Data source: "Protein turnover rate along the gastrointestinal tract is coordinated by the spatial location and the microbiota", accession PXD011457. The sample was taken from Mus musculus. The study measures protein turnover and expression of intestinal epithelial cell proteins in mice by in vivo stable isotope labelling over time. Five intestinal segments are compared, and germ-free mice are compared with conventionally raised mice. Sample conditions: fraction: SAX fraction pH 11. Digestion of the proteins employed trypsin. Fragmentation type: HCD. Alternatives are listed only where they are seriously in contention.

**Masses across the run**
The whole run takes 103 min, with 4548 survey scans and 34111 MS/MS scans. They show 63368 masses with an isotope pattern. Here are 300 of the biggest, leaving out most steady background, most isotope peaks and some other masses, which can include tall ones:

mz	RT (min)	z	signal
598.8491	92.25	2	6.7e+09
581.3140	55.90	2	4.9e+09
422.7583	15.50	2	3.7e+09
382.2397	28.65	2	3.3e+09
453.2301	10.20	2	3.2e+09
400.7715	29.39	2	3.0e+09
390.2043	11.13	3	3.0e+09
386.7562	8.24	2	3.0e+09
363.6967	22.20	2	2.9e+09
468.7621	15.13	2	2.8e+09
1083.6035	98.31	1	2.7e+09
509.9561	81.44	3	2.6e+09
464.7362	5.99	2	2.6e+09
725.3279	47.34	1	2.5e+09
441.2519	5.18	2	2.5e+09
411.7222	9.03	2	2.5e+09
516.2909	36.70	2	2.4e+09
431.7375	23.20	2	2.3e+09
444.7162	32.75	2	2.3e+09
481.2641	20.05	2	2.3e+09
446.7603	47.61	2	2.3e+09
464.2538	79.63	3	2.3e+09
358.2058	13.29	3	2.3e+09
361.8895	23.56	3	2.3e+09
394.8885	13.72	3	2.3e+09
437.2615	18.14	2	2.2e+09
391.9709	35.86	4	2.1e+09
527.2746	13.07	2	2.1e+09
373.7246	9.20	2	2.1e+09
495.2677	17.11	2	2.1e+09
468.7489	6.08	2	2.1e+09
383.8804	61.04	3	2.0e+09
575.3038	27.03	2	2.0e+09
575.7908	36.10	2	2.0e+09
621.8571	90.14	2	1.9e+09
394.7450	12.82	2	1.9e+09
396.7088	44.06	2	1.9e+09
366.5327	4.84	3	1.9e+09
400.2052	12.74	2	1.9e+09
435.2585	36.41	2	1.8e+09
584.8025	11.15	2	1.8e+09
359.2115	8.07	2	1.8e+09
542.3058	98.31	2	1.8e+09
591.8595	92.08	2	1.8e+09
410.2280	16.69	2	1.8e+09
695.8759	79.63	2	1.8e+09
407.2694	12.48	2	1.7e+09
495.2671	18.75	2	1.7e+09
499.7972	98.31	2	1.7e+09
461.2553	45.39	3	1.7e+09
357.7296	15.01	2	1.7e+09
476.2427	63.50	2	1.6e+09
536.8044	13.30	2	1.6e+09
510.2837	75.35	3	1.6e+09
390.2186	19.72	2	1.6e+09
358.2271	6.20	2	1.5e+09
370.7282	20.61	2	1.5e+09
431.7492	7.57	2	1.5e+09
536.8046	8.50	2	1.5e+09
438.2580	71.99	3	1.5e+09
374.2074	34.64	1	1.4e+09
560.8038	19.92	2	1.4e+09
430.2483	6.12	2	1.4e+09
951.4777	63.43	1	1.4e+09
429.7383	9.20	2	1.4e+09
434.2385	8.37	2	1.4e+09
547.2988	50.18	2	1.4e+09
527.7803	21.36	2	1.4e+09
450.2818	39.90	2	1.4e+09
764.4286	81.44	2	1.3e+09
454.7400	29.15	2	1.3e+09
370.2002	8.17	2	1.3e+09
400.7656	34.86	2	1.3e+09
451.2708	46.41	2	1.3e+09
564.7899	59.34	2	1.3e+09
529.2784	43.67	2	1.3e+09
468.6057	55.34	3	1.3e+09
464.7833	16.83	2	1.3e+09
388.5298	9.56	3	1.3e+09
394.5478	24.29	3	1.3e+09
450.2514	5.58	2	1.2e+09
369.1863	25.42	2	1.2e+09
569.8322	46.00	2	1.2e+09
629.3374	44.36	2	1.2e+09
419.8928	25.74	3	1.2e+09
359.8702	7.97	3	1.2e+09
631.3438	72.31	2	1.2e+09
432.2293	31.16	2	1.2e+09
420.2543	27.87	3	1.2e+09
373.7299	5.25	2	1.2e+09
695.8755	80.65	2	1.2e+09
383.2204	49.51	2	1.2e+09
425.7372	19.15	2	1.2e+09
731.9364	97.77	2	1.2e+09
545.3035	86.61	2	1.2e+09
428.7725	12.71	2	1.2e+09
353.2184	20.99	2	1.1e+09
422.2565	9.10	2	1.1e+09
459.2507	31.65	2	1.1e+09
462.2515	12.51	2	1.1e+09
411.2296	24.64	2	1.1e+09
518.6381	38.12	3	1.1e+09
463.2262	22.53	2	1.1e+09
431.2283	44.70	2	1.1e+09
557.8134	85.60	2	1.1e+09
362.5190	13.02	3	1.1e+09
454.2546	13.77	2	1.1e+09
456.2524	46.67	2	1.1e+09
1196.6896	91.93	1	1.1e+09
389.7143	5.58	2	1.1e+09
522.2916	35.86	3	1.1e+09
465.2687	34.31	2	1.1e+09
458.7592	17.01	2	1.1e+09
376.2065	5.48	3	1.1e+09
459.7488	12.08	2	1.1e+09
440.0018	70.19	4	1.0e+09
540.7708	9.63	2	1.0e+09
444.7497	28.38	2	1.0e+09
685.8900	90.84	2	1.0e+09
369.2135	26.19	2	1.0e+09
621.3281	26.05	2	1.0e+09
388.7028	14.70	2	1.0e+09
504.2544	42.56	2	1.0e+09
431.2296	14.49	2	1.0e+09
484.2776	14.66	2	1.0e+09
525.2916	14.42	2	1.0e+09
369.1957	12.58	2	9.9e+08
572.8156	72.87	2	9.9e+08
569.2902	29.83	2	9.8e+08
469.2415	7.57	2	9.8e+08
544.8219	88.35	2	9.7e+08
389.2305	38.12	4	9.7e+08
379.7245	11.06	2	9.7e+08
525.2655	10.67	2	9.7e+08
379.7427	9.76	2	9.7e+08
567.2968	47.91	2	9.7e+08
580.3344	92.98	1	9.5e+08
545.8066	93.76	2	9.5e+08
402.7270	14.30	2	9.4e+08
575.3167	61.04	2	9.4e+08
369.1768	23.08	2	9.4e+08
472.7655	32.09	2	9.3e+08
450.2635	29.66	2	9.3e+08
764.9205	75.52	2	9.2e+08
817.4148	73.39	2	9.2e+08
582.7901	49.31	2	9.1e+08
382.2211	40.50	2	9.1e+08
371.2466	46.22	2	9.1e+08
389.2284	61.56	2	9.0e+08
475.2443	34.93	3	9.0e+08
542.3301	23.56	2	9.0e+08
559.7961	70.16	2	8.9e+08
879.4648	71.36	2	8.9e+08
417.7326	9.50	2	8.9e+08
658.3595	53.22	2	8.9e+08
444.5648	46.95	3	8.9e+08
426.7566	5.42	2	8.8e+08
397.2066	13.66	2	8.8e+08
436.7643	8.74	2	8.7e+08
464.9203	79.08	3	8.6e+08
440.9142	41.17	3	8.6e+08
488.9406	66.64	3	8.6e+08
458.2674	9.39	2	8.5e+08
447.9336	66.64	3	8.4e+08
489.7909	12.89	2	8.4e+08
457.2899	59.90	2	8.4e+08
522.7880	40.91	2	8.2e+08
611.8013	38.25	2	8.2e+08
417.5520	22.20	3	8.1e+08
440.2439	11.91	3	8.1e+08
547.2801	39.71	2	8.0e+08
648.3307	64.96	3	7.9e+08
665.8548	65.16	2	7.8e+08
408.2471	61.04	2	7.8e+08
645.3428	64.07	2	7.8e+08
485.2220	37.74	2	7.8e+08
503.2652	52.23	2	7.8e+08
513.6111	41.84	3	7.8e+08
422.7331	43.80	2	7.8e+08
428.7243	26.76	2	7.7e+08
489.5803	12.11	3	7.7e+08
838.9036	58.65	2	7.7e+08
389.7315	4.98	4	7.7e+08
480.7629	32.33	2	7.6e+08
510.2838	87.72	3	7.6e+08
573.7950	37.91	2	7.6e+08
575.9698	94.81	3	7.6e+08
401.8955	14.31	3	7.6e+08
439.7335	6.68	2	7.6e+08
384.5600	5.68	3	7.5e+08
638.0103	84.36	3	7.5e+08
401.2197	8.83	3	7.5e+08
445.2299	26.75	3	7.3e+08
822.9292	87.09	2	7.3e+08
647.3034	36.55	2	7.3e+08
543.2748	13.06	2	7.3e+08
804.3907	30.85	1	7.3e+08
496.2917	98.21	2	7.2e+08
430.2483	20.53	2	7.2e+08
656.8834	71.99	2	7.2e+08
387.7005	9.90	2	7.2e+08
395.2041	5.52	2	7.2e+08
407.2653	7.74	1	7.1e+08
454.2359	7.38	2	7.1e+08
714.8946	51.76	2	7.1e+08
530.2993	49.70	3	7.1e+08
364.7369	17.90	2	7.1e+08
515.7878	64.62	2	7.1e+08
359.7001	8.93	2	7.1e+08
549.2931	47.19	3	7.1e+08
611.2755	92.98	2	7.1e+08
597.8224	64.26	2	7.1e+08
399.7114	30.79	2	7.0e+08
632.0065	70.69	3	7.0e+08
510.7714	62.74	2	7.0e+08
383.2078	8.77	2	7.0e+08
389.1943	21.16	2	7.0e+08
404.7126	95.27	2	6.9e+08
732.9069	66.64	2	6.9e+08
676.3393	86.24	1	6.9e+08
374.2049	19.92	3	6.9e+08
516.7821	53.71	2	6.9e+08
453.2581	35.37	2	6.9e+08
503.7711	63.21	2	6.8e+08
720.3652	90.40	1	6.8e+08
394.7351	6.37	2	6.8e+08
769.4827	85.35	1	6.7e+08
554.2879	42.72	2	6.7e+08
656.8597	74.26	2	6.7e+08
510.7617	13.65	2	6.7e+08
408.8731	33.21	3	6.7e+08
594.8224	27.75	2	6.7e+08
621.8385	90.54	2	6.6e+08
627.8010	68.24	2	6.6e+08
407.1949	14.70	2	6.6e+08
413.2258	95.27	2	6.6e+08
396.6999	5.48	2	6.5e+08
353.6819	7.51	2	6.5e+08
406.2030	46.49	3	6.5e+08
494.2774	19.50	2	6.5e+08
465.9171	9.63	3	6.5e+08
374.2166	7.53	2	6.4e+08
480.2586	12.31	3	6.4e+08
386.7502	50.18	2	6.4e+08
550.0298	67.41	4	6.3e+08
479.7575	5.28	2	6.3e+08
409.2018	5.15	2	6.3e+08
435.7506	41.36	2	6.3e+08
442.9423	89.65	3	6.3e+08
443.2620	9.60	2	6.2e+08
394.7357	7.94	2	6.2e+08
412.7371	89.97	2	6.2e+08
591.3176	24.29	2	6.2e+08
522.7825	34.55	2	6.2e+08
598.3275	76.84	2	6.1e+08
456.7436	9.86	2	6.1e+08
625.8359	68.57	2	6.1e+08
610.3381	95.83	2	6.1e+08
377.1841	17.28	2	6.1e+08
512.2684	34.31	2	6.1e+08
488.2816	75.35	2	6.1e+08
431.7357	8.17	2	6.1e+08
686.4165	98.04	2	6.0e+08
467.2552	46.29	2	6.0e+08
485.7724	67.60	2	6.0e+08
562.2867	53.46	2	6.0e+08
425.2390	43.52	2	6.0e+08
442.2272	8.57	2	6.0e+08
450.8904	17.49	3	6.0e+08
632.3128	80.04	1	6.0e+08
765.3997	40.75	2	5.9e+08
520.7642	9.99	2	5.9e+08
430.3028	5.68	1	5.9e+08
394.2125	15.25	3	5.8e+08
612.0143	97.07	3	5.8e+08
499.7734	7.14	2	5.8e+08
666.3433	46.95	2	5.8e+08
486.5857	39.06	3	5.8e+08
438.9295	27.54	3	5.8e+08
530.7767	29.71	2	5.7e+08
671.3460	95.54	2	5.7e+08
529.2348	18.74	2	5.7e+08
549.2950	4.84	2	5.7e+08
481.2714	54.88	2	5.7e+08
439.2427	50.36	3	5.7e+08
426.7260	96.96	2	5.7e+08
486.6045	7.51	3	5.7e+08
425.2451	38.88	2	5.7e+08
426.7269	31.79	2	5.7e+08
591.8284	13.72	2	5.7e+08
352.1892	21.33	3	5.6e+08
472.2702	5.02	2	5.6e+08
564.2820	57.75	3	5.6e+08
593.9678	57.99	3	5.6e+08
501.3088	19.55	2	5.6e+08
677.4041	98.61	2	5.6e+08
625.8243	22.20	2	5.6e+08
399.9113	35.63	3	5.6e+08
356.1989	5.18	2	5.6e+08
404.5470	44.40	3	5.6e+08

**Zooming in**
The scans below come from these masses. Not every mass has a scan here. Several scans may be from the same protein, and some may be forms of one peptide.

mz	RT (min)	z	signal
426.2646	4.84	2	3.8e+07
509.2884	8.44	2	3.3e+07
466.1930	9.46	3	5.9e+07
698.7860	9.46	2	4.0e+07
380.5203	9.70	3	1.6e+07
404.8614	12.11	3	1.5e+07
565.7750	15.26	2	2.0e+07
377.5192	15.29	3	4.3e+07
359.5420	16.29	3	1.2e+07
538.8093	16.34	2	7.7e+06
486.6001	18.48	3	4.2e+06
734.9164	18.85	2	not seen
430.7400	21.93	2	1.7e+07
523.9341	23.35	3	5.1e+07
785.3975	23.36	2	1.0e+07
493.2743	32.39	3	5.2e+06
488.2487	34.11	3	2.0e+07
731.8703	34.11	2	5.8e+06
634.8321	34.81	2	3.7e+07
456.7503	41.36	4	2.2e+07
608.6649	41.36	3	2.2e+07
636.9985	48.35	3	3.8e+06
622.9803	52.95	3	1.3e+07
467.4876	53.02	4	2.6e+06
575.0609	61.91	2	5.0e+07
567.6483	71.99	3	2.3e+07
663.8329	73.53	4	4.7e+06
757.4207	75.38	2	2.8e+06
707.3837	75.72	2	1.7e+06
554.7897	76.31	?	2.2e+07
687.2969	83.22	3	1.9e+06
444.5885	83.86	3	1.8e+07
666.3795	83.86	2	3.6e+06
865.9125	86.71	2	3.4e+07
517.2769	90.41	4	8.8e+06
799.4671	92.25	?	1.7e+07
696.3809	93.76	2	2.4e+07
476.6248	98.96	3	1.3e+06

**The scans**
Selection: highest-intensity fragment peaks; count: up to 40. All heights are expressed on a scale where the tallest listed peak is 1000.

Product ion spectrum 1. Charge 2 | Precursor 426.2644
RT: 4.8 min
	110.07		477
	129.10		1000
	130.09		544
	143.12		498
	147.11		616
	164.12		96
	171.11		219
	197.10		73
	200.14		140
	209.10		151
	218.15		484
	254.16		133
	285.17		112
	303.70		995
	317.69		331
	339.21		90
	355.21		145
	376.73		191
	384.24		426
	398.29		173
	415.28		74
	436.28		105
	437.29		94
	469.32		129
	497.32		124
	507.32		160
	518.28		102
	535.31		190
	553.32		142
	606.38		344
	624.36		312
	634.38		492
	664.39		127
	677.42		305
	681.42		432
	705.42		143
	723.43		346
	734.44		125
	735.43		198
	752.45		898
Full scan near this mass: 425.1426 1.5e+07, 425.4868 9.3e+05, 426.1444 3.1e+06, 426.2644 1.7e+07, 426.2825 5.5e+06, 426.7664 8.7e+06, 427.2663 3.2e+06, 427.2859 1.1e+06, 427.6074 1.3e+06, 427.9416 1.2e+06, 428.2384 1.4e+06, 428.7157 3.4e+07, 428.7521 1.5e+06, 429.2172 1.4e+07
Suggested sequence: VAGRIHAK
Confidence in the match: confident, 99%
Next best: none
What each peak is:
y1: 147.11
y2: 218.15
y3: 355.21
y6: 681.42
y7: 752.45
y7(2+): 376.73
b2: 171.11
b4: 384.24
b5: 497.32
b6: 634.38
b6(2+): 317.69
b7: 705.42
y1-H2O: 129.10
y1-NH3: 130.09
y6-NH3: 664.39
y7-NH3: 735.43
a2: 143.12
a3: 200.14
a5: 469.32
a6: 606.38
a7: 677.42
HA internal: 209.10
AGR internal: 285.17
H immonium: 110.07

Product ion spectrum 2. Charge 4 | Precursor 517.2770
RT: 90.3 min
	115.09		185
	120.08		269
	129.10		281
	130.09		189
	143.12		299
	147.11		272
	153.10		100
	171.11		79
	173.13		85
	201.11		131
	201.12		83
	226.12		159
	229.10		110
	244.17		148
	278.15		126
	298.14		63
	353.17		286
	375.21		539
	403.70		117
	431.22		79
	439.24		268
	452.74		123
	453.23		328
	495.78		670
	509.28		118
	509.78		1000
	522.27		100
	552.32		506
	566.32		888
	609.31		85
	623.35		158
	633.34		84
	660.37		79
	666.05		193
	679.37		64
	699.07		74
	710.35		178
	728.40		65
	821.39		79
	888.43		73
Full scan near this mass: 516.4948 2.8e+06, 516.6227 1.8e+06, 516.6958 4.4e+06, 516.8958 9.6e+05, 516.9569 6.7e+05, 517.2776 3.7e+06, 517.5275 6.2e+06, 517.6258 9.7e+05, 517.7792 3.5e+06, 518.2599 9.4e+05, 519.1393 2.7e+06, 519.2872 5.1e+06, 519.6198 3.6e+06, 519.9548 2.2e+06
Suggested sequence: GGRYRDTVLLPQTSFPMK
Confidence in the match: confident, 99%
Next best: none
What each peak is:
y1: 147.11
y2: 278.15
y3: 375.21
y4: 522.27
y5: 609.31
y6: 710.35
b6(2+): 353.17
b7(2+): 403.70
b8(2+): 453.23
b9(2+): 509.78
b10(2+): 566.32
y1-H2O: 129.10
y1-NH3: 130.09
y7-NH3: 821.39
b8-NH3: 888.43
TV-CO internal: 173.13
PM-CO internal: 201.11
TV internal: 201.12
PQ internal: 226.12
PM internal: 229.10
F immonium: 120.08

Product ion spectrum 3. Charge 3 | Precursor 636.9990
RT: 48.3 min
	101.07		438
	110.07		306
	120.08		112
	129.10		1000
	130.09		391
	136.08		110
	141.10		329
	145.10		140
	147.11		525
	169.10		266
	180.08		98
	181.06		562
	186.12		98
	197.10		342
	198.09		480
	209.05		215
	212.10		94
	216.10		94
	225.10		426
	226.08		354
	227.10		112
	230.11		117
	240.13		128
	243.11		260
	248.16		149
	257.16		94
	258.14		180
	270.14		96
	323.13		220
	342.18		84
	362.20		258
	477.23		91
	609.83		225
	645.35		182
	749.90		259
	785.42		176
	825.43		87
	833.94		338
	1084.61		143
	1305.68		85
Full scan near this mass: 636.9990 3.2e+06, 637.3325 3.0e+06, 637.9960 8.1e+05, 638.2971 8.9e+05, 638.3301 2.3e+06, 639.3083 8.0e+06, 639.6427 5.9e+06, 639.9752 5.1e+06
Suggested sequence: QNPATQNAPRLLQDSQK
Confidence in the match: fairly confident, 90%
Next best: none
What each peak is:
y1: 147.11
y3: 362.20
y4: 477.23
y9: 1084.61
y13(2+): 749.90
y14(2+): 785.42
y15(2+): 833.94
b2: 243.11
y1-H2O: 129.10
y1-NH3: 130.09
y2-H2O: 257.16
y2-NH3: 258.14
y4-H2O(2+): 230.11
y15-NH3(2+): 825.43
b2-H2O: 225.10
b2-NH3: 226.08
b3-NH3: 323.13
a1: 101.07
PA-CO internal: 141.10
PA internal: 169.10
SQ-H2O internal: 198.09
NP internal: 212.10
SQ internal: 216.10
PAT internal: 270.14

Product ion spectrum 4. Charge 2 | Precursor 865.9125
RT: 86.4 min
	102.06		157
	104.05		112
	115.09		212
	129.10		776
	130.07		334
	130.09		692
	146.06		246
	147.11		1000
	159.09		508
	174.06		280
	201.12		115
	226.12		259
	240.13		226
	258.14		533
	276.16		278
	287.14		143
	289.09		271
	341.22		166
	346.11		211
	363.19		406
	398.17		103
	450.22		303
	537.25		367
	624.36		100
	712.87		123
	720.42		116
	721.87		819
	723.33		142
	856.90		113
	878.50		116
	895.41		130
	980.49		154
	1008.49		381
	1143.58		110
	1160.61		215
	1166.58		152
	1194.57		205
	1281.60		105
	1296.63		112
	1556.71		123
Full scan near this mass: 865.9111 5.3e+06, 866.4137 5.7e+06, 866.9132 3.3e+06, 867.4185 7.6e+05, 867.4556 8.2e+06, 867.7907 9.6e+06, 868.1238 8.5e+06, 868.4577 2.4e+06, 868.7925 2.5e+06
Suggested sequence: (+42.01)-MDGPQPRALWSSSEK
Confidence in the match: confident, 99%
Next best: none
What each peak is:
y1: 147.11
y2: 276.16
y3: 363.19
y4: 450.22
y5: 537.25
y6: 723.33
y10: 1160.61
y13(2+): 721.87
b1: 174.06
b2: 289.09
b3: 346.11
b8: 895.41
b9: 1008.49
b10: 1194.57
b11: 1281.60
y1-H2O: 129.10
y1-NH3: 130.09
y2-H2O: 258.14
y10-NH3: 1143.58
y13-H2O(2+): 712.87
a1: 146.06
a9: 980.49
a10: 1166.58
prec-H2O(2+): 856.90
PQ internal: 226.12
DGPQ internal: 398.17
PRALW internal: 624.36
E immonium: 102.06
M immonium: 104.05
W immonium: 159.09

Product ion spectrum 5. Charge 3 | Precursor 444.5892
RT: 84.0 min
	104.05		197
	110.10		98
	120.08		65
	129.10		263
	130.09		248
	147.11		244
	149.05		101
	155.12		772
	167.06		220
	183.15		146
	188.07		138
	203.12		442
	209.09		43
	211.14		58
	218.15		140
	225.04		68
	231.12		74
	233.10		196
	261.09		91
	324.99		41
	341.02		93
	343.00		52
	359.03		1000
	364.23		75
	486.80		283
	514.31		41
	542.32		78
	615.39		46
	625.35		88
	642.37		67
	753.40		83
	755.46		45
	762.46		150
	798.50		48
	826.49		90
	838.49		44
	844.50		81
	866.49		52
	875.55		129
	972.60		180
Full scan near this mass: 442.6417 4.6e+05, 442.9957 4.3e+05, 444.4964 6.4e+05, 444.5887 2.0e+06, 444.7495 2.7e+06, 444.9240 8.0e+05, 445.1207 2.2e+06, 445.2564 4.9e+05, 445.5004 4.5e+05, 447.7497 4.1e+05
Suggested sequence: VMEPLFRQLAK
Confidence in the match: confident, 99%
Next best: none
What each peak is:
y1: 147.11
y2: 218.15
y5: 615.39
y6: 762.46
y7: 875.55
y8: 972.60
y8(2+): 486.80
b2: 231.12
y1-H2O: 129.10
y1-NH3: 130.09
y9-H2O(2+): 542.32
a2: 203.12
PLFR internal: 514.31
PLFRQ internal: 642.37
PLFRQL internal: 755.46
M immonium: 104.05
F immonium: 120.08

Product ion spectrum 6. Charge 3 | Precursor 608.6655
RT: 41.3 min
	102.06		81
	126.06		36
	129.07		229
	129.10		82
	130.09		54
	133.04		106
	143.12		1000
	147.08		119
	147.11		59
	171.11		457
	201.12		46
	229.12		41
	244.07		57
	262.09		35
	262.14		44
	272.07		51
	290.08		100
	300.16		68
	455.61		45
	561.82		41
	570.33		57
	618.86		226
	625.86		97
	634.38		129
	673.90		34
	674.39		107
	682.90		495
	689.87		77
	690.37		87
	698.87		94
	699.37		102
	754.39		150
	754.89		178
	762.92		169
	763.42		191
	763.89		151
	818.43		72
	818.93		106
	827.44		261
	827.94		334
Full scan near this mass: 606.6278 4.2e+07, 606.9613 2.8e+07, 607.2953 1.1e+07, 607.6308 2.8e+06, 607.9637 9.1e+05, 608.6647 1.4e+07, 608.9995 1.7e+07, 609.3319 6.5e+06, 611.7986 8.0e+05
Suggested sequence: AVEC(+57.02)PPPRTTARLLDK
Confidence in the match: fairly confident, 90%
Next best: none
What each peak is:
y1: 147.11
y2: 262.14
y11(2+): 634.38
y12(2+): 682.90
y13(2+): 762.92
y14(2+): 827.44
b2: 171.11
b3: 300.16
y1-H2O: 129.10
y1-NH3: 130.09
y11-NH3(2+): 625.86
y12-H2O(2+): 673.90
y12-NH3(2+): 674.39
y14-H2O(2+): 818.43
y14-NH3(2+): 818.93
a2: 143.12
VE-CO internal: 201.12
VE internal: 229.12
EC(+57.02)-CO internal: 262.09
EC(+57.02)-H2O internal: 272.07
EC(+57.02) internal: 290.08
E immonium: 102.06
C(cam) immonium: 133.04
y13(2+)+i: 763.42
y14(2+)+i: 827.94

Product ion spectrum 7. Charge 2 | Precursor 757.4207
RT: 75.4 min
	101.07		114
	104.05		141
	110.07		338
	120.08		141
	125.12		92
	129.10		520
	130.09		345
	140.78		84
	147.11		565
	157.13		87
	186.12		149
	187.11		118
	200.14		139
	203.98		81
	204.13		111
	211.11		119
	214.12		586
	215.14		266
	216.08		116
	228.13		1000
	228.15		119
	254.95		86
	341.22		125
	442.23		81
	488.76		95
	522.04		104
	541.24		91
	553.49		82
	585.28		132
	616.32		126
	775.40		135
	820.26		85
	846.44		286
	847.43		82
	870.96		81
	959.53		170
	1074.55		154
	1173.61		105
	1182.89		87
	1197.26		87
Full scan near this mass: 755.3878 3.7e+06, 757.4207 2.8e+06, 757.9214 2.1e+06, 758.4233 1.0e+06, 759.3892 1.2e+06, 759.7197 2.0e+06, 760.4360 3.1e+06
Suggested sequence: LNLVDLAGSERQAK
Confidence in the match: confident, 99%
Next best: none
What each peak is:
y1: 147.11
y7: 775.40
y8: 846.44
y9: 959.53
y10: 1074.55
y11: 1173.61
b2: 228.13
b3: 341.22
y1-H2O: 129.10
y1-NH3: 130.09
b2-NH3: 211.11
a2: 200.14
NLVD internal: 442.23
Q immonium: 101.07

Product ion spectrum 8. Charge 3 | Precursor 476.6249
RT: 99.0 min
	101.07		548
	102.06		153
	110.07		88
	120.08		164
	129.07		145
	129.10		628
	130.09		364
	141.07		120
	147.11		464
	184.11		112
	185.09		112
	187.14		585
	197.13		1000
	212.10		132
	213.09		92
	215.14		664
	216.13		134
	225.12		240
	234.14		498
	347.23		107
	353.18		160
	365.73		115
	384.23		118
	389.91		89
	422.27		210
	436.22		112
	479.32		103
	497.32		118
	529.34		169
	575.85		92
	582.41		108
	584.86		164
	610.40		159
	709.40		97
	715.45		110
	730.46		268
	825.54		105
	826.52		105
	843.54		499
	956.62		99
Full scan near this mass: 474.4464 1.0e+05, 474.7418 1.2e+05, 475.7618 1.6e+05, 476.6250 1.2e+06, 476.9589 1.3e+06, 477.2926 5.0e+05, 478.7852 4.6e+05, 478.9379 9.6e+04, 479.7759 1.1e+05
Suggested sequence: ELQTILNRIISK
Confidence in the match: confident, 99%
Next best: none
What each peak is:
y1: 147.11
y2: 234.14
y3: 347.23
y6: 730.46
y6(2+): 365.73
y7: 843.54
y7(2+): 422.27
y8: 956.62
y9(2+): 529.34
y1-H2O: 129.10
y1-NH3: 130.09
y2-H2O: 216.13
y7-H2O: 825.54
y7-NH3: 826.52
y10-NH3(2+): 584.86
b2-H2O: 225.12
b3-H2O: 353.18
a1: 102.06
a2: 215.14
LNR internal: 384.23
ILNR internal: 497.32
Q immonium: 101.07

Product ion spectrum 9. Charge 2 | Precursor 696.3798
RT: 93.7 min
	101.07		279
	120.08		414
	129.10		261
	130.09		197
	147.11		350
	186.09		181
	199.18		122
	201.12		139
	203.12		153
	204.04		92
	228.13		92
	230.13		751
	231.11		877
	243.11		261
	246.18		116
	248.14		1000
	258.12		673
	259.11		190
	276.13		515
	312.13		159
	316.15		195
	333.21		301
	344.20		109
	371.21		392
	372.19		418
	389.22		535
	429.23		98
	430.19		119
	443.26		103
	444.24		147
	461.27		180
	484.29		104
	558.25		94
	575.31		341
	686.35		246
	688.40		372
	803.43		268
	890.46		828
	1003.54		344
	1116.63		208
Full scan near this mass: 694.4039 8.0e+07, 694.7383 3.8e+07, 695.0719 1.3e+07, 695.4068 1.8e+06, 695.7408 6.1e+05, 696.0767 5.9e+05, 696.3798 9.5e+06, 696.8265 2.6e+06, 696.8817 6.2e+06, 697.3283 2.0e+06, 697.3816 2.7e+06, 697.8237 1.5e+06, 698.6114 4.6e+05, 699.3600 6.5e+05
Suggested sequence: QFLLSDINQSVK
Confidence in the match: confident, 99%
Next best: none
What each peak is:
y1: 147.11
y2: 246.18
y3: 333.21
y4: 461.27
y5: 575.31
y6: 688.40
y7: 803.43
y8: 890.46
y9: 1003.54
y10: 1116.63
b2: 276.13
b3: 389.22
y1-H2O: 129.10
y1-NH3: 130.09
y4-H2O: 443.26
y4-NH3: 444.24
b2-H2O: 258.12
b2-NH3: 259.11
b3-H2O: 371.21
b3-NH3: 372.19
b4-H2O: 484.29
b6-H2O: 686.35
a1: 101.07
a2: 248.14
LS internal: 201.12
IN internal: 228.13
NQ internal: 243.11
LSD internal: 316.15
LLSD internal: 429.23
SDIN internal: 430.19
F immonium: 120.08

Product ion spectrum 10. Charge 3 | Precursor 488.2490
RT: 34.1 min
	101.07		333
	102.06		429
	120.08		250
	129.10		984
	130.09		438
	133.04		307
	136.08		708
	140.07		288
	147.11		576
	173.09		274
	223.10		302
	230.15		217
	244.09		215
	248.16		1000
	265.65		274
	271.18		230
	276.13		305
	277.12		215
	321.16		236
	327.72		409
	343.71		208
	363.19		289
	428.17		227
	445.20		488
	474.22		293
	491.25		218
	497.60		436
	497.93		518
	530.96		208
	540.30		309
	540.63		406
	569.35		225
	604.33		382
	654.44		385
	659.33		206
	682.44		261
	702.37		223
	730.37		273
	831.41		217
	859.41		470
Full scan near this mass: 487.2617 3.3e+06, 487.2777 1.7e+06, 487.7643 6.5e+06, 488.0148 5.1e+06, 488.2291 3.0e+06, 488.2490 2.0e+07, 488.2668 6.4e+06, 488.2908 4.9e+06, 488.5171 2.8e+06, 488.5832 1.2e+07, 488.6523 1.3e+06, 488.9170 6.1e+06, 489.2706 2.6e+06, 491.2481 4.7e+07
Suggested sequence: C(+57.02)QRLTAELQDTK
Confidence in the match: confident, 99%
Next best: none
What each peak is:
y1: 147.11
y2: 248.16
y3: 363.19
y4: 491.25
y5: 604.33
b3: 445.20
b3(2+): 223.10
b5: 659.33
b6: 730.37
b7: 859.41
y1-H2O: 129.10
y1-NH3: 130.09
y2-H2O: 230.15
y3-H2O(2+): 173.09
y4-NH3: 474.22
b3-NH3: 428.17
b5-H2O(2+): 321.16
a1: 133.04
a6: 702.37
a7: 831.41
QD internal: 244.09
Q immonium: 101.07
E immonium: 102.06

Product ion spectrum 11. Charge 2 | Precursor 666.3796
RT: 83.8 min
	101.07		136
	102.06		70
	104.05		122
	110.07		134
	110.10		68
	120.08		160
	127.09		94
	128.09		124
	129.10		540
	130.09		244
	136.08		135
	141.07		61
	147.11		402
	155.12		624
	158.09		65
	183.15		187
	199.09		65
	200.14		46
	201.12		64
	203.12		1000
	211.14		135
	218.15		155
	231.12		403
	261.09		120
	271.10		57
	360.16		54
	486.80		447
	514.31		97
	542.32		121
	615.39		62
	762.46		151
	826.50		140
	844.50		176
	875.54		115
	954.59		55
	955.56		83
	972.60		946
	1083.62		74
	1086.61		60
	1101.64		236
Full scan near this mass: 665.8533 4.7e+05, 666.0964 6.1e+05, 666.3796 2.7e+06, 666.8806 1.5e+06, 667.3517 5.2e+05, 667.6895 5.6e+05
Same neutral mass as scan 5, at another charge and at about the same time. Recurring here: that scan's b2, y1, y2, y5, y6, y7, y8 and y8(2+).
Suggested sequence: VMEPLFRQLAK
Confidence in the match: confident, 99%
Next best: none
What each peak is:
y1: 147.11
y2: 218.15
y5: 615.39
y6: 762.46
y7: 875.54
y8: 972.60
y8(2+): 486.80
y9: 1101.64
b2: 231.12
b3: 360.16
y1-H2O: 129.10
y1-NH3: 130.09
y2-H2O: 200.14
y2-NH3: 201.12
y9-H2O: 1083.62
y9-H2O(2+): 542.32
a2: 203.12
PL-CO internal: 183.15
PL internal: 211.14
ME internal: 261.09
PLFR internal: 514.31
Q immonium: 101.07
E immonium: 102.06
M immonium: 104.05
F immonium: 120.08

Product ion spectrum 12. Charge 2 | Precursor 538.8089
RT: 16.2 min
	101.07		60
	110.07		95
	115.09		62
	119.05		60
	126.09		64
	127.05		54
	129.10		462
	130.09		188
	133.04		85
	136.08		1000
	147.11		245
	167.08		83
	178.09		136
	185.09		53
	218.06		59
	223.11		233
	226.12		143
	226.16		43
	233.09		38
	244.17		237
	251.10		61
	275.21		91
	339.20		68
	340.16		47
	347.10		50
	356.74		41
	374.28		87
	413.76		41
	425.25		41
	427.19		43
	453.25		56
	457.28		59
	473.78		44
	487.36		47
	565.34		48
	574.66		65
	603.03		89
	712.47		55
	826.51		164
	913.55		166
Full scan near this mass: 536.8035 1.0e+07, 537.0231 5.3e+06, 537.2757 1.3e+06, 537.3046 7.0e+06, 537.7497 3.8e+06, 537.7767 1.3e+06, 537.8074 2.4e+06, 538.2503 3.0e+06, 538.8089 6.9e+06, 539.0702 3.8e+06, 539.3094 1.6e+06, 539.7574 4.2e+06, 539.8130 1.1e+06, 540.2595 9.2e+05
Suggested sequence: YSGGPQIVKK
Confidence in the match: confident, 99%
Next best: none
What each peak is:
y1: 147.11
y2: 275.21
y3: 374.28
y4: 487.36
y6: 712.47
y6(2+): 356.74
y8: 826.51
y8(2+): 413.76
y9: 913.55
y9(2+): 457.28
b2: 251.10
y1-H2O: 129.10
y1-NH3: 130.09
b2-H2O: 233.09
a2: 223.11
PQ internal: 226.12
PQI internal: 339.20
GGPQ internal: 340.16
Q immonium: 101.07
Y immonium: 136.08

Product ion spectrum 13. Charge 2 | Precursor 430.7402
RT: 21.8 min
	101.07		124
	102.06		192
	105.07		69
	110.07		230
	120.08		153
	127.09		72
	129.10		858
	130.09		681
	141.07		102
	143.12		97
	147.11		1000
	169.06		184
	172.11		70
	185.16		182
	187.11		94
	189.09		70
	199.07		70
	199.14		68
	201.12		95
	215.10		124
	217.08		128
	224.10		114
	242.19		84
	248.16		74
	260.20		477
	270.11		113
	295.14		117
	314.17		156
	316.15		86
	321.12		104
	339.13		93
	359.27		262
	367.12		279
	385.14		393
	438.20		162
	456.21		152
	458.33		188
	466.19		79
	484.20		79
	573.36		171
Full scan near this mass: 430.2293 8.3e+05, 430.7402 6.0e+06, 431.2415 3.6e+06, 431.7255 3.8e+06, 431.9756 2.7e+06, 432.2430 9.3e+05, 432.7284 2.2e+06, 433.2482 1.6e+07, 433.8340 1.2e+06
Suggested sequence: EGTDVVIK
Confidence in the match: confident, 99%
Next best: none
What each peak is:
y1: 147.11
y2: 260.20
y3: 359.27
y4: 458.33
y5: 573.36
y1-H2O: 129.10
y1-NH3: 130.09
y2-H2O: 242.19
b2-H2O: 169.06
b3-H2O: 270.11
b4-H2O: 385.14
b5-H2O: 484.20
a1: 102.06
DV-CO internal: 187.11
TD-CO internal: 189.09
TD-H2O internal: 199.07
VV internal: 199.14
DV internal: 215.10
TD internal: 217.08
DVV internal: 314.17
TDV internal: 316.15

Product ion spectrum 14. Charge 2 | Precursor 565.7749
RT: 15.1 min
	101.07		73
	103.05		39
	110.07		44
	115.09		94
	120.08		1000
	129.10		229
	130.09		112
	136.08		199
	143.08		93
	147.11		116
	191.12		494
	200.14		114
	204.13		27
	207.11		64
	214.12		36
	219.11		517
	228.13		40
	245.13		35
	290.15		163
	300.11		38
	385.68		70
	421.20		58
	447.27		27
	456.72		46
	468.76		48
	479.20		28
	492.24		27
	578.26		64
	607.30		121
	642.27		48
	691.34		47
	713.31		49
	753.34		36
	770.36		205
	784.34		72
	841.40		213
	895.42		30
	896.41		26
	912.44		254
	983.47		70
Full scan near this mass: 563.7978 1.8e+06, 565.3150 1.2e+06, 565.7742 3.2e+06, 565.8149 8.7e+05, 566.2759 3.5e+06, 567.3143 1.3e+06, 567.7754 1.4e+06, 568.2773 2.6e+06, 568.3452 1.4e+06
Suggested sequence: FAAAYC(+57.02)RSGK
Confidence in the match: confident, 99%
Next best: none
What each peak is:
y1: 147.11
y2: 204.13
y4: 447.27
y5: 607.30
y6: 770.36
y6(2+): 385.68
y7: 841.40
y7(2+): 421.20
y8: 912.44
y8(2+): 456.72
y9: 983.47
y9(2+): 492.24
b2: 219.11
b3: 290.15
y1-H2O: 129.10
y1-NH3: 130.09
y6-NH3: 753.34
a2: 191.12
AA-CO internal: 115.09
AA internal: 143.08
AAA internal: 214.12
F immonium: 120.08
Y immonium: 136.08

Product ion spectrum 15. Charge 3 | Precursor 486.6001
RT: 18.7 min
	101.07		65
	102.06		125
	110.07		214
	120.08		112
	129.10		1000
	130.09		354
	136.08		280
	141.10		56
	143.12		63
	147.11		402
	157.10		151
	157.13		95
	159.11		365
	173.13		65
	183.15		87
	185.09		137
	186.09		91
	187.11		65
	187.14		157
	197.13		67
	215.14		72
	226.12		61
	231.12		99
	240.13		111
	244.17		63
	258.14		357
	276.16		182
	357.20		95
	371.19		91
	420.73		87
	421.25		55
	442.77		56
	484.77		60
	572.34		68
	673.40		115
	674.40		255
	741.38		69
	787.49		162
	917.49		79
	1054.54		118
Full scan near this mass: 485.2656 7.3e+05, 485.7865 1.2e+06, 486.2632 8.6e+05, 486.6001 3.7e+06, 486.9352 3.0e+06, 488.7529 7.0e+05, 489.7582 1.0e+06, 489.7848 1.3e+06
Suggested sequence: KHGRNYIVVDEK
Confidence in the match: fairly confident, 90%
Next best: none
What each peak is:
y1: 147.11
y2: 276.16
b8(2+): 484.77
y1-H2O: 129.10
y1-NH3: 130.09
y2-H2O: 258.14
E immonium: 102.06
H immonium: 110.07
Y immonium: 136.08

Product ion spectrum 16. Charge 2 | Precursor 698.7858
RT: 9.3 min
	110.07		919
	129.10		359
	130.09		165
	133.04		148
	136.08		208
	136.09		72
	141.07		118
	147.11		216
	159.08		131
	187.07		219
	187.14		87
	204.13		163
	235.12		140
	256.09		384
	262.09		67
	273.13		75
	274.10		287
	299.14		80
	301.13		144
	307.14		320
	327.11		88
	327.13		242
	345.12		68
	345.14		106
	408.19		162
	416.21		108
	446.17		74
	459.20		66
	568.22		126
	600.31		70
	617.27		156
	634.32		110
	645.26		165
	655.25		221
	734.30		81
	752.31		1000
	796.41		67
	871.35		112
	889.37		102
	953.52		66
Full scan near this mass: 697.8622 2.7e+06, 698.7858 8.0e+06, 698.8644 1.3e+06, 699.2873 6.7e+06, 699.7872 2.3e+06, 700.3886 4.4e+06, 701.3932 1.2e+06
Suggested sequence: ADSAYHPSC(+57.02)TC(+57.02)K
Confidence in the match: confident, 99%
Next best: none
What each peak is:
y1: 147.11
y2: 307.14
y3: 408.19
y4: 568.22
y5: 655.25
y6: 752.31
y7: 889.37
b2: 187.07
b3: 274.10
b4: 345.14
b6: 645.26
y1-H2O: 129.10
y1-NH3: 130.09
y6-H2O: 734.30
y7-H2O: 871.35
b3-H2O: 256.09
b4-H2O: 327.13
a2: 159.08
a6: 617.27
HP internal: 235.12
C(+57.02)T internal: 262.09
YH-CO internal: 273.13
YH internal: 301.13
PSC(+57.02)-H2O internal: 327.11
PSC(+57.02) internal: 345.12
PSC(+57.02)T internal: 446.17
SAYH internal: 459.20
H immonium: 110.07
C(cam) immonium: 133.04
Y immonium: 136.08

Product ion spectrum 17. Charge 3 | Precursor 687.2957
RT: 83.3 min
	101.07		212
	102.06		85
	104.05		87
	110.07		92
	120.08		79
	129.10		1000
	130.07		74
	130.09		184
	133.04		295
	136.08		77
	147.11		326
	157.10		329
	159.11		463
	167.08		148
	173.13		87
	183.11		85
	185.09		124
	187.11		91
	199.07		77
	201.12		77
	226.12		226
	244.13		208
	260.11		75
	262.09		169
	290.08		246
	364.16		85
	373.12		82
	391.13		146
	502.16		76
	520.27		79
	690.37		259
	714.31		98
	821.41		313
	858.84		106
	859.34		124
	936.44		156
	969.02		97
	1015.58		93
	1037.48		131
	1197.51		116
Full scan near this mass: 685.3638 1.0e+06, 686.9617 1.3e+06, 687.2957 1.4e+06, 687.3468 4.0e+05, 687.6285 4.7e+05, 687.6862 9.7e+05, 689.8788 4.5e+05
Suggested sequence: unassigned
Several fragments fit a peptide of similar m/z: GVSVC(+57.02)ETEC(+57.02)TDMGLRC(+57.02)GK, 3+, precursor 686.96. Ions: y1 147.11, b2 157.10, b3 244.13, y3 364.16, y4 520.27, y6 690.37, y7 821.41, y8 936.44, y9 1037.48, y10 1197.51

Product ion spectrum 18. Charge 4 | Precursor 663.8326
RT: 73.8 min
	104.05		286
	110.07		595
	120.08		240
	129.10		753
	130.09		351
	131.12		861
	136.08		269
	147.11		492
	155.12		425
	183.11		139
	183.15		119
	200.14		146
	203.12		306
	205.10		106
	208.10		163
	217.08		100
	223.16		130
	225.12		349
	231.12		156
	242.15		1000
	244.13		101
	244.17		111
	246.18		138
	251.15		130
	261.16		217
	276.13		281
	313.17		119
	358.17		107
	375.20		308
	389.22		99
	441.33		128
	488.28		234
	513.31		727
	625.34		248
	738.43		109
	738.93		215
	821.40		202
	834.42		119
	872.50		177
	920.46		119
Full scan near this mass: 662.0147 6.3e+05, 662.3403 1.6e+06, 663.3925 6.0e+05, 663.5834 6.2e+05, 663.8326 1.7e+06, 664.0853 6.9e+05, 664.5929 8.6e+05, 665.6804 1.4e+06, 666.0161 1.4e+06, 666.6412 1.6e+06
Suggested sequence: LQVMANSRNYKSEEEFVHINNK via the M+2 peak
Confidence in the match: fairly confident, 85%
Next best: none
What each peak is:
y1: 147.11
y2: 261.16
y3: 375.20
y4: 488.28
y5: 625.34
y5(2+): 313.17
b2: 242.15
y1-H2O: 129.10
y1-NH3: 130.09
y2-NH3: 244.13
y3-NH3: 358.17
b2-NH3: 225.12
VM-CO internal: 203.12
SE internal: 217.08
HI-CO internal: 223.16
VM internal: 231.12
HI internal: 251.15
M immonium: 104.05
H immonium: 110.07
F immonium: 120.08
Y immonium: 136.08

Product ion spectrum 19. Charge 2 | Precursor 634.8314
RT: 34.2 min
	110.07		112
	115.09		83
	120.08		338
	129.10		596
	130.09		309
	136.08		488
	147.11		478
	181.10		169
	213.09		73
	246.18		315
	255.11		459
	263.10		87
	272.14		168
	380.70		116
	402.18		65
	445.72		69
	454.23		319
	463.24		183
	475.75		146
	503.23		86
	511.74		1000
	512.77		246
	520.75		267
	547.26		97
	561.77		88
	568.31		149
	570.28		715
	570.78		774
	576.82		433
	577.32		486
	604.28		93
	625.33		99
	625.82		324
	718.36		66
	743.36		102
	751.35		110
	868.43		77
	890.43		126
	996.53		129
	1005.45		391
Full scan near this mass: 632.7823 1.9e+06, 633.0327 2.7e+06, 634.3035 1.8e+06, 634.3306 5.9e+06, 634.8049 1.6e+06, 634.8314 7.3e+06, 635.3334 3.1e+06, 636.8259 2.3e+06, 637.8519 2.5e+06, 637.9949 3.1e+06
Suggested sequence: unknown

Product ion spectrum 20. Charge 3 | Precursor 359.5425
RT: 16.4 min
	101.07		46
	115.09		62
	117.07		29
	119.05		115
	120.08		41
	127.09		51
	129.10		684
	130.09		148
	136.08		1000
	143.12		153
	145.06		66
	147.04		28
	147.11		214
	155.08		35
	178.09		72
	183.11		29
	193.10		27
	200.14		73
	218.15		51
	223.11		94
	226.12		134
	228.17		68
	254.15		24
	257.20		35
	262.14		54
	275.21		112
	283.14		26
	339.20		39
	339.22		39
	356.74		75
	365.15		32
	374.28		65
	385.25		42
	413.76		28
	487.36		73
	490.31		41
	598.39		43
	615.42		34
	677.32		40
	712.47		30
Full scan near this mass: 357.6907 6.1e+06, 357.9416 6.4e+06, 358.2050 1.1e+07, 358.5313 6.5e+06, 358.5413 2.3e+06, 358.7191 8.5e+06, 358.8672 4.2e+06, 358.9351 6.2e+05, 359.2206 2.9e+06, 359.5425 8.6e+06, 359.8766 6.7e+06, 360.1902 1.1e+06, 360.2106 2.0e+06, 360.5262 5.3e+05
Same neutral mass as scan 12, at another charge and at about the same time. Recurring here: scan 12's y1, y2, y3, y4, y6, y6(2+) and y8(2+).
Suggested sequence: YSGGPQIVKK
Confidence in the match: confident, 99%
Next best: none
What each peak is:
y1: 147.11
y2: 275.21
y3: 374.28
y4: 487.36
y5: 615.42
y6: 712.47
y6(2+): 356.74
y7(2+): 385.25
y8(2+): 413.76
b4: 365.15
y1-H2O: 129.10
y1-NH3: 130.09
y2-H2O: 257.20
y5-NH3: 598.39
a2: 223.11
SG-CO internal: 117.07
GP-CO internal: 127.09
SG internal: 145.06
GP internal: 155.08
PQ internal: 226.12
VK internal: 228.17
GPQ internal: 283.14
PQI internal: 339.20
Q immonium: 101.07
Y immonium: 136.08

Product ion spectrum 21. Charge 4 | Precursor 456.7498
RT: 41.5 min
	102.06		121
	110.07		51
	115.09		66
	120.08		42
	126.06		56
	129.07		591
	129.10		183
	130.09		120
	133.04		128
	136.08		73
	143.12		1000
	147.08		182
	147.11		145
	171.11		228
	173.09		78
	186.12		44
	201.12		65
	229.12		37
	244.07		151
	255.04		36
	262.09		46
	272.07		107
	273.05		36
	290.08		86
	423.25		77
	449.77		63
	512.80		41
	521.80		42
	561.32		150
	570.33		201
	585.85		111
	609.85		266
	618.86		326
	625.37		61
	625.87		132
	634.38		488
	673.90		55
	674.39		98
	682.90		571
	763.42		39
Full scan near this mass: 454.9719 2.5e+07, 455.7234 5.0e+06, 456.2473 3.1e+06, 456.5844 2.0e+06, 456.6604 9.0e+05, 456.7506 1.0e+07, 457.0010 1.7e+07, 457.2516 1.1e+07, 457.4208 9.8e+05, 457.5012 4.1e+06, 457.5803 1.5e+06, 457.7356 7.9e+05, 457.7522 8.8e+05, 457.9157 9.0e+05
Same neutral mass as scan 6, in a different charge state and at about the same time. The peaks in common include scan 6's b2, y1, y11(2+) and y12(2+).
Suggested sequence: AVEC(+57.02)PPPRTTARLLDK
Confidence in the match: fairly confident, 90%
Next best: none
What each peak is:
y1: 147.11
y10(2+): 585.85
y11(2+): 634.38
y11(3+): 423.25
y12(2+): 682.90
b2: 171.11
y1-H2O: 129.10
y1-NH3: 130.09
y11-H2O(2+): 625.37
y11-NH3(2+): 625.87
y12-H2O(2+): 673.90
y12-NH3(2+): 674.39
a2: 143.12
TA internal: 173.09
VE-CO internal: 201.12
VE internal: 229.12
EC(+57.02)-CO internal: 262.09
EC(+57.02)-H2O internal: 272.07
EC(+57.02) internal: 290.08
E immonium: 102.06
C(cam) immonium: 133.04

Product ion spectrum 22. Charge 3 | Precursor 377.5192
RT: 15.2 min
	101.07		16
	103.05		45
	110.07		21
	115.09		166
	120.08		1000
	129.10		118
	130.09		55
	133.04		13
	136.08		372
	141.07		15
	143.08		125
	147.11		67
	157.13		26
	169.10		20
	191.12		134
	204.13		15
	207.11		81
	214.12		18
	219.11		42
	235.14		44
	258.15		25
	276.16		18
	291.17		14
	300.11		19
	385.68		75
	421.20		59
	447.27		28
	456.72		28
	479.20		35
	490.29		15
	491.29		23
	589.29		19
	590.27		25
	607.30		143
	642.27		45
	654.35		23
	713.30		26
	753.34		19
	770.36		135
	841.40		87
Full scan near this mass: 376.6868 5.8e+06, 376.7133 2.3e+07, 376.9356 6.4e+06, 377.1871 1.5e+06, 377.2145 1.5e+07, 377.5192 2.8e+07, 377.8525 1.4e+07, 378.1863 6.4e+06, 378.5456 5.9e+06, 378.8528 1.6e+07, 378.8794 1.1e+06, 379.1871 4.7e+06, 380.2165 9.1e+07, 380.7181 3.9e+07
Same neutral mass as scan 14, in a different charge state and at about the same time. Recurring here: scan 14's y2, y4, y5, y6, y6(2+), y7, y7(2+) and y8(2+).
Suggested sequence: FAAAYC(+57.02)RSGK
Confidence in the match: confident, 99%
Next best: none
What each peak is:
y1: 147.11
y2: 204.13
y3: 291.17
y4: 447.27
y5: 607.30
y6: 770.36
y6(2+): 385.68
y7: 841.40
y7(2+): 421.20
y8(2+): 456.72
b2: 219.11
y1-H2O: 129.10
y1-NH3: 130.09
y5-H2O: 589.29
y5-NH3: 590.27
y6-NH3: 753.34
a2: 191.12
AA-CO internal: 115.09
AA internal: 143.08
AAA internal: 214.12
F immonium: 120.08
C(cam) immonium: 133.04
Y immonium: 136.08

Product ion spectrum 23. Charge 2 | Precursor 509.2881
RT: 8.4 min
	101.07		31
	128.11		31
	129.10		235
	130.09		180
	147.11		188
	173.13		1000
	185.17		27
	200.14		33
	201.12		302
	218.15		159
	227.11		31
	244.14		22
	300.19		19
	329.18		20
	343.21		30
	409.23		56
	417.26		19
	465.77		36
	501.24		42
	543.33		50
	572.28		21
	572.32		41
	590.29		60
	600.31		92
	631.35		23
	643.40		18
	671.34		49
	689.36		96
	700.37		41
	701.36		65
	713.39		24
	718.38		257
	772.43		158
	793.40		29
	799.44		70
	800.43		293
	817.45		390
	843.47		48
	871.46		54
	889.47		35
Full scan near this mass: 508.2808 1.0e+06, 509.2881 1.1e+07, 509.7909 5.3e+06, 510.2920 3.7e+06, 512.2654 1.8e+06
Suggested sequence: SLVSRQEAK
Confidence in the match: confident, 99%
Next best: none
What each peak is:
y1: 147.11
y2: 218.15
y5: 631.35
y6: 718.38
y7: 817.45
y7(2+): 409.23
y8(2+): 465.77
b2: 201.12
b3: 300.19
b5: 543.33
b7: 800.43
b8: 871.46
y1-H2O: 129.10
y1-NH3: 130.09
y2-H2O: 200.14
y3-H2O: 329.18
y6-H2O: 700.37
y6-NH3: 701.36
y7-H2O: 799.44
a2: 173.13
a7: 772.43
a8: 843.47
SR internal: 244.14
VSR internal: 343.21
SRQE internal: 501.24
Q immonium: 101.07

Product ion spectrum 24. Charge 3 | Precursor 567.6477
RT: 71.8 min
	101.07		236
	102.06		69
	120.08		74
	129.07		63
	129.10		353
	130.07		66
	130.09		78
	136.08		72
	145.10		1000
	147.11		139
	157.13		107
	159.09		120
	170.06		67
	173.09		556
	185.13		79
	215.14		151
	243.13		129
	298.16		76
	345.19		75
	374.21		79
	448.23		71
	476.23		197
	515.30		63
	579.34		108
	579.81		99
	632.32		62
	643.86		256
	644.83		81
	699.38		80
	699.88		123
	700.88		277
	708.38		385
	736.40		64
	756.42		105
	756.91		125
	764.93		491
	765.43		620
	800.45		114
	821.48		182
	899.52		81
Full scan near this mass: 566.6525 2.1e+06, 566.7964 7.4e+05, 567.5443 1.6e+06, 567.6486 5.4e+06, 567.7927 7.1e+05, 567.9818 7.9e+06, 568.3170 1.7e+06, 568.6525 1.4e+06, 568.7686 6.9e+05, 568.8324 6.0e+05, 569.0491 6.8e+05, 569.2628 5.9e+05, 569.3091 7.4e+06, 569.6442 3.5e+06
Suggested sequence: TALEEQLSRLQREK
Confidence in the match: fairly confident, 90%
Next best: none
What each peak is:
y1: 147.11
y9(2+): 579.34
y10(2+): 643.86
y11(2+): 708.38
y12(2+): 764.93
y13(2+): 800.45
b2: 173.09
y1-H2O: 129.10
y1-NH3: 130.09
y11-H2O(2+): 699.38
y11-NH3(2+): 699.88
y12-NH3(2+): 756.42
a2: 145.10
AL-CO internal: 157.13
AL internal: 185.13
LE-CO internal: 215.14
LE internal: 243.13
Q immonium: 101.07
E immonium: 102.06
y12-NH3(2+)+i: 756.91
y12(2+)+i: 765.43

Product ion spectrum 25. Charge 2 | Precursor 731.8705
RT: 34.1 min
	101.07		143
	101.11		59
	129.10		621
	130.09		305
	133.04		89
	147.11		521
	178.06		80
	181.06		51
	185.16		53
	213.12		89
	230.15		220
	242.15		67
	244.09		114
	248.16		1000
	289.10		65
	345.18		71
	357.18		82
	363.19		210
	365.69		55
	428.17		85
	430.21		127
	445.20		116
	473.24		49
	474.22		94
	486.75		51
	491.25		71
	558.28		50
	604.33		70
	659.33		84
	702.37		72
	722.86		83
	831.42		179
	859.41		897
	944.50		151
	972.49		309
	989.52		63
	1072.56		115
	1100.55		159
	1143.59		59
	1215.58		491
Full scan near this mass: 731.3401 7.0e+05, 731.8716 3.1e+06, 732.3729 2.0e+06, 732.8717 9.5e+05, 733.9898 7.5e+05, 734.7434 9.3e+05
The same neutral mass as scan 10, at another charge and at about the same time. The peaks in common include that scan's b3, b5, b7, y1, y2, y3, y4 and y5.
Suggested sequence: C(+57.02)QRLTAELQDTK
Confidence in the match: confident, 99%
Next best: none
What each peak is:
y1: 147.11
y2: 248.16
y3: 363.19
y4: 491.25
y5: 604.33
b2: 289.10
b3: 445.20
b4: 558.28
b5: 659.33
b6(2+): 365.69
b7: 859.41
b7(2+): 430.21
b8: 972.49
b8(2+): 486.75
b9: 1100.55
b10: 1215.58
y1-H2O: 129.10
y1-NH3: 130.09
y2-H2O: 230.15
y3-H2O: 345.18
y4-H2O: 473.24
y4-NH3: 474.22
b3-NH3: 428.17
b6-NH3(2+): 357.18
a1: 133.04
a7: 831.42
a8: 944.50
a9: 1072.56
prec-H2O(2+): 722.86
LQ internal: 242.15
QD internal: 244.09
Q immonium: 101.07
K immonium: 101.11

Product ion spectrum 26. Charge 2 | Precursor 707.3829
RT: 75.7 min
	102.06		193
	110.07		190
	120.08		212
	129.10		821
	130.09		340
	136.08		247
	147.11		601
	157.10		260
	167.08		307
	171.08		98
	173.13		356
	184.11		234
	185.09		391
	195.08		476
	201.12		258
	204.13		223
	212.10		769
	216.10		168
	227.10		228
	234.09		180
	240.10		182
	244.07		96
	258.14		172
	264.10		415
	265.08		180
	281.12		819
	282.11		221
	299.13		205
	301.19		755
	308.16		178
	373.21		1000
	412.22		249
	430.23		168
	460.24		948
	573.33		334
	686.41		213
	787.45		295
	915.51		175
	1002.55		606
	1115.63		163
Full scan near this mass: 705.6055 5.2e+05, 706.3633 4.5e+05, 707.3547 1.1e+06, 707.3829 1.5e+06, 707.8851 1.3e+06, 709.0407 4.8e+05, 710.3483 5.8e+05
Suggested sequence: NPSISQTLLSPEK
Confidence in the match: confident, 99%
Next best: none
What each peak is:
y1: 147.11
y3: 373.21
y4: 460.24
y5: 573.33
y6: 686.41
y7: 787.45
y8: 915.51
y9: 1002.55
y10: 1115.63
b2: 212.10
b3: 299.13
b4: 412.22
y1-H2O: 129.10
y1-NH3: 130.09
y2-H2O: 258.14
b2-NH3: 195.08
b3-H2O: 281.12
b3-NH3: 282.11
a2: 184.11
PS-CO internal: 157.10
PS-H2O internal: 167.08
SI-CO internal: 173.13
PS internal: 185.09
SI internal: 201.12
SQ internal: 216.10
PE internal: 227.10
ISQT internal: 430.23
E immonium: 102.06

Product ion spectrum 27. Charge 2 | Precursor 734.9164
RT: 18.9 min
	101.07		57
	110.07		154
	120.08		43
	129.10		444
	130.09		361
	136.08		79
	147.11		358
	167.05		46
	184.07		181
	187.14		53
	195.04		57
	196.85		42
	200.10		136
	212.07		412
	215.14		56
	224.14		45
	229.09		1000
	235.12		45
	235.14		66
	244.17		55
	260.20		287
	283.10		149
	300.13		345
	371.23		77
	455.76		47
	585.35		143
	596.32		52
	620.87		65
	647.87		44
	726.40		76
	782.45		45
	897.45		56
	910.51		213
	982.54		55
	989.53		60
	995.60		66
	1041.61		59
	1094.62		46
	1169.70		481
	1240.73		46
Suggested sequence: NNAPSKREIAQLK
Confidence in the match: fairly confident, 90%
Next best: none
What each peak is:
y1: 147.11
y2: 260.20
y10: 1169.70
y10(2+): 585.35
y11: 1240.73
y11(2+): 620.87
b2: 229.09
b3: 300.13
b8: 897.45
y1-H2O: 129.10
y1-NH3: 130.09
y3-NH3: 371.23
b2-NH3: 212.07
b3-NH3: 283.10
b11-H2O(2+): 596.32
prec-NH3(2+): 726.40
AQ internal: 200.10
Q immonium: 101.07

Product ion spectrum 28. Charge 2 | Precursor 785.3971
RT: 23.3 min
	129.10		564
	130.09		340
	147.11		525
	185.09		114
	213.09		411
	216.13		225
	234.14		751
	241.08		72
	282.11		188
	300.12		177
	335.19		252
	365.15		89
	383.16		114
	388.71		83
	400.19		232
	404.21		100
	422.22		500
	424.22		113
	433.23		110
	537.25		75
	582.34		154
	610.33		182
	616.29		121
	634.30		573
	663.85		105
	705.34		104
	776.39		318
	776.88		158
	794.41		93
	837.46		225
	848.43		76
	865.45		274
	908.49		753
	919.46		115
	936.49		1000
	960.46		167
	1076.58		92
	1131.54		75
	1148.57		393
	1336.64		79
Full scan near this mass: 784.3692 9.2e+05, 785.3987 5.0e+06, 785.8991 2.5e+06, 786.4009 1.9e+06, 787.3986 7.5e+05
Suggested sequence: QDRPLPSAAPDSTSK
Confidence in the match: confident, 99%
Next best: none
What each peak is:
y1: 147.11
y2: 234.14
y3: 335.19
y4: 422.22
y5: 537.25
y6: 634.30
y7: 705.34
y10: 960.46
y13(2+): 663.85
b3: 400.19
b5: 610.33
b7: 794.41
b8: 865.45
b8(2+): 433.23
b9: 936.49
b11: 1148.57
b13: 1336.64
y1-H2O: 129.10
y1-NH3: 130.09
y2-H2O: 216.13
y4-H2O: 404.21
y6-H2O: 616.29
b7-H2O(2+): 388.71
b8-NH3: 848.43
b8-H2O(2+): 424.22
b9-NH3: 919.46
b11-NH3: 1131.54
a5: 582.34
a8: 837.46
a9: 908.49
prec-NH3(2+): 776.88
PS internal: 185.09
PD internal: 213.09
PDS-H2O internal: 282.11
PDS internal: 300.12

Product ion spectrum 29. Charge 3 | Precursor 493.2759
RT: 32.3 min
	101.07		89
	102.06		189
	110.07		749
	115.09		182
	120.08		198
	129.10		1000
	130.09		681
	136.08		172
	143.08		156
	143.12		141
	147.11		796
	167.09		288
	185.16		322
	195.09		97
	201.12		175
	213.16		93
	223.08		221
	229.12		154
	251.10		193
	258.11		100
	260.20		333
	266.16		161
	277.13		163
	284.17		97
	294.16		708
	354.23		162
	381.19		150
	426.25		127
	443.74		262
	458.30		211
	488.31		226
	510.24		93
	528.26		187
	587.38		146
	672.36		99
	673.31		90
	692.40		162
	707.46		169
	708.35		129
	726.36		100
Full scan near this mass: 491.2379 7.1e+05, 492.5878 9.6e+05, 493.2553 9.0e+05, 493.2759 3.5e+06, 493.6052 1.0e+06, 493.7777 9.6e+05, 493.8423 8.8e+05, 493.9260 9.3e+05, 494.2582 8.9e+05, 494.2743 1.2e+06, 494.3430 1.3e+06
Suggested sequence: AAYLQGLNSADLLK via the M+1 peak
Confidence in the match: tentative, 40%
Next best: AADIIKGHPALEDK (doubtful, 30%)
What each peak is for the first candidate:
y1: 147.11
y2: 260.20
y4: 488.31
b2: 143.08
y1-H2O: 129.10
y1-NH3: 130.09
a2: 115.09
Q immonium: 101.07
Y immonium: 136.08

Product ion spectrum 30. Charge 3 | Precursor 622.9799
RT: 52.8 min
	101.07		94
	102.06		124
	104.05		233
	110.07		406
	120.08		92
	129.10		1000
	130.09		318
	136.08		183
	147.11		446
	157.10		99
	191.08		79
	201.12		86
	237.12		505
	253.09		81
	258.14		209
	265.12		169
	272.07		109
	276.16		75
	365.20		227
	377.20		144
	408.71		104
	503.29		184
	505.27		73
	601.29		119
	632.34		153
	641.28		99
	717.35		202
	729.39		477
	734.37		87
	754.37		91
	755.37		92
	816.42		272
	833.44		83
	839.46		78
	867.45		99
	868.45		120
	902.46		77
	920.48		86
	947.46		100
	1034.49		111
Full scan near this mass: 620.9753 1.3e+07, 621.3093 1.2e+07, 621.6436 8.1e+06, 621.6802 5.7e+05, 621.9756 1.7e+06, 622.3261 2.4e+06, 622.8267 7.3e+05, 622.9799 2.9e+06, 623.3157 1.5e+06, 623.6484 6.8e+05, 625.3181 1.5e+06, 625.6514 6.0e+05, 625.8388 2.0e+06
Suggested sequence: KFLEESVSMSPEERAK
Confidence in the match: confident, 99%
Next best: none
What each peak is:
y1: 147.11
y4: 503.29
y5: 632.34
y6: 729.39
y6(2+): 365.20
y7: 816.42
y7(2+): 408.71
y8: 947.46
y9: 1034.49
b6: 734.37
b7: 833.44
b8: 920.48
y1-H2O: 129.10
y1-NH3: 130.09
y2-NH3: 201.12
b6-NH3: 717.35
b8-H2O: 902.46
E immonium: 102.06
M immonium: 104.05
F immonium: 120.08

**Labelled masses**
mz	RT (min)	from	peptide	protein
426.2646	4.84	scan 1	VAGRIHAK	Kars1
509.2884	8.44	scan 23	SLVSRQEAK	Myo18a
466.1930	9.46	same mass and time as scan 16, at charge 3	ADSAYHPSC(+57.02)TC(+57.02)K	Chdh
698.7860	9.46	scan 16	ADSAYHPSC(+57.02)TC(+57.02)K	Chdh
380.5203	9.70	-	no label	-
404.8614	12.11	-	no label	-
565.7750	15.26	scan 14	FAAAYC(+57.02)RSGK	Pdha1
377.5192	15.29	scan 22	FAAAYC(+57.02)RSGK	Pdha1
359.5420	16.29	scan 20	YSGGPQIVKK	Ppp2r5d
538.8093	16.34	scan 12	YSGGPQIVKK	Ppp2r5d
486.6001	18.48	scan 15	KHGRNYIVVDEK	Myo18a
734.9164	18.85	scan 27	NNAPSKREIAQLK	Myo18a
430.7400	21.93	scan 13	EGTDVVIK	Iars2
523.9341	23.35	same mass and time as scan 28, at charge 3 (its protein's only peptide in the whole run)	QDRPLPSAAPDSTSK	Soat2 (rests on one peptide)
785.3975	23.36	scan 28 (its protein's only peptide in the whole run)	QDRPLPSAAPDSTSK	Soat2 (rests on one peptide)
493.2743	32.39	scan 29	AAYLQGLNSADLLK via the M+1 peak (only a guess)	-
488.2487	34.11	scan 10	C(+57.02)QRLTAELQDTK	Myo18a
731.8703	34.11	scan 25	C(+57.02)QRLTAELQDTK	Myo18a
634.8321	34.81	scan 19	no label	-
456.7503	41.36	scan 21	AVEC(+57.02)PPPRTTARLLDK	Kars1
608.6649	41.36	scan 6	AVEC(+57.02)PPPRTTARLLDK	Kars1
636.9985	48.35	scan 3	QNPATQNAPRLLQDSQK	Myo18a
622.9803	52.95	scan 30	KFLEESVSMSPEERAK	Uchl3 (or a close relative)
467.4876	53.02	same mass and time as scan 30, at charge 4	KFLEESVSMSPEERAK	Uchl3 (or a close relative)
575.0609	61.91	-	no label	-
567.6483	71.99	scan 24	TALEEQLSRLQREK	Myo18a
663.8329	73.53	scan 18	LQVMANSRNYKSEEEFVHINNK via the M+2 peak	Kars1
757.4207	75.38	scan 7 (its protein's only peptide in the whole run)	LNLVDLAGSERQAK	Kif3b (rests on one peptide)
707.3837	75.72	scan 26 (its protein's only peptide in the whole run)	NPSISQTLLSPEK	Psme4 (rests on one peptide)
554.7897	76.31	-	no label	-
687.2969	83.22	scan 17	no label	-
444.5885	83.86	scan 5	VMEPLFRQLAK	Ppp2r5d
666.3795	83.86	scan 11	VMEPLFRQLAK	Ppp2r5d
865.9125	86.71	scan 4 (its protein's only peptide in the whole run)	(+42.01)-MDGPQPRALWSSSEK	Sult2b1 (rests on one peptide)
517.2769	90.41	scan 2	GGRYRDTVLLPQTSFPMK	Iars2
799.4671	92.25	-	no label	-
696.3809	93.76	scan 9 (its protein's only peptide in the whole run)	QFLLSDINQSVK	Fars2 (rests on one peptide)
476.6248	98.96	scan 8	ELQTILNRIISK	Capn1

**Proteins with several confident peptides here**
- Scans 1, 6, 18 and 21: 3 peptides of Lysine--tRNA ligase (Kars1, Q99MN1). These scans cover residues 126-133, 152-173 and 429-444 of its 595 residues.
- Scans 2 and 13: 2 peptides of Isoleucine--tRNA ligase, mitochondrial (Iars2, Q8BIJ6). These scans cover residues 57-74 and 438-445 of its 1012 residues.
- Scans 3, 10, 15, 23, 24, 25 and 27: 6 peptides of Unconventional myosin-XVIIIa (Myo18a, Q9JMH9). These scans cover residues 947-963, 1131-1142, 1428-1439, 1673-1685, 1724-1737 and 1811-1819 of its 2050 residues.
- Scans 5, 11, 12 and 20: 2 peptides of Serine/threonine-protein phosphatase 2A 56 kDa regulatory subunit (Ppp2r5d, Q7TNL5). These scans cover residues 67-76 and 392-402 of its 595 residues.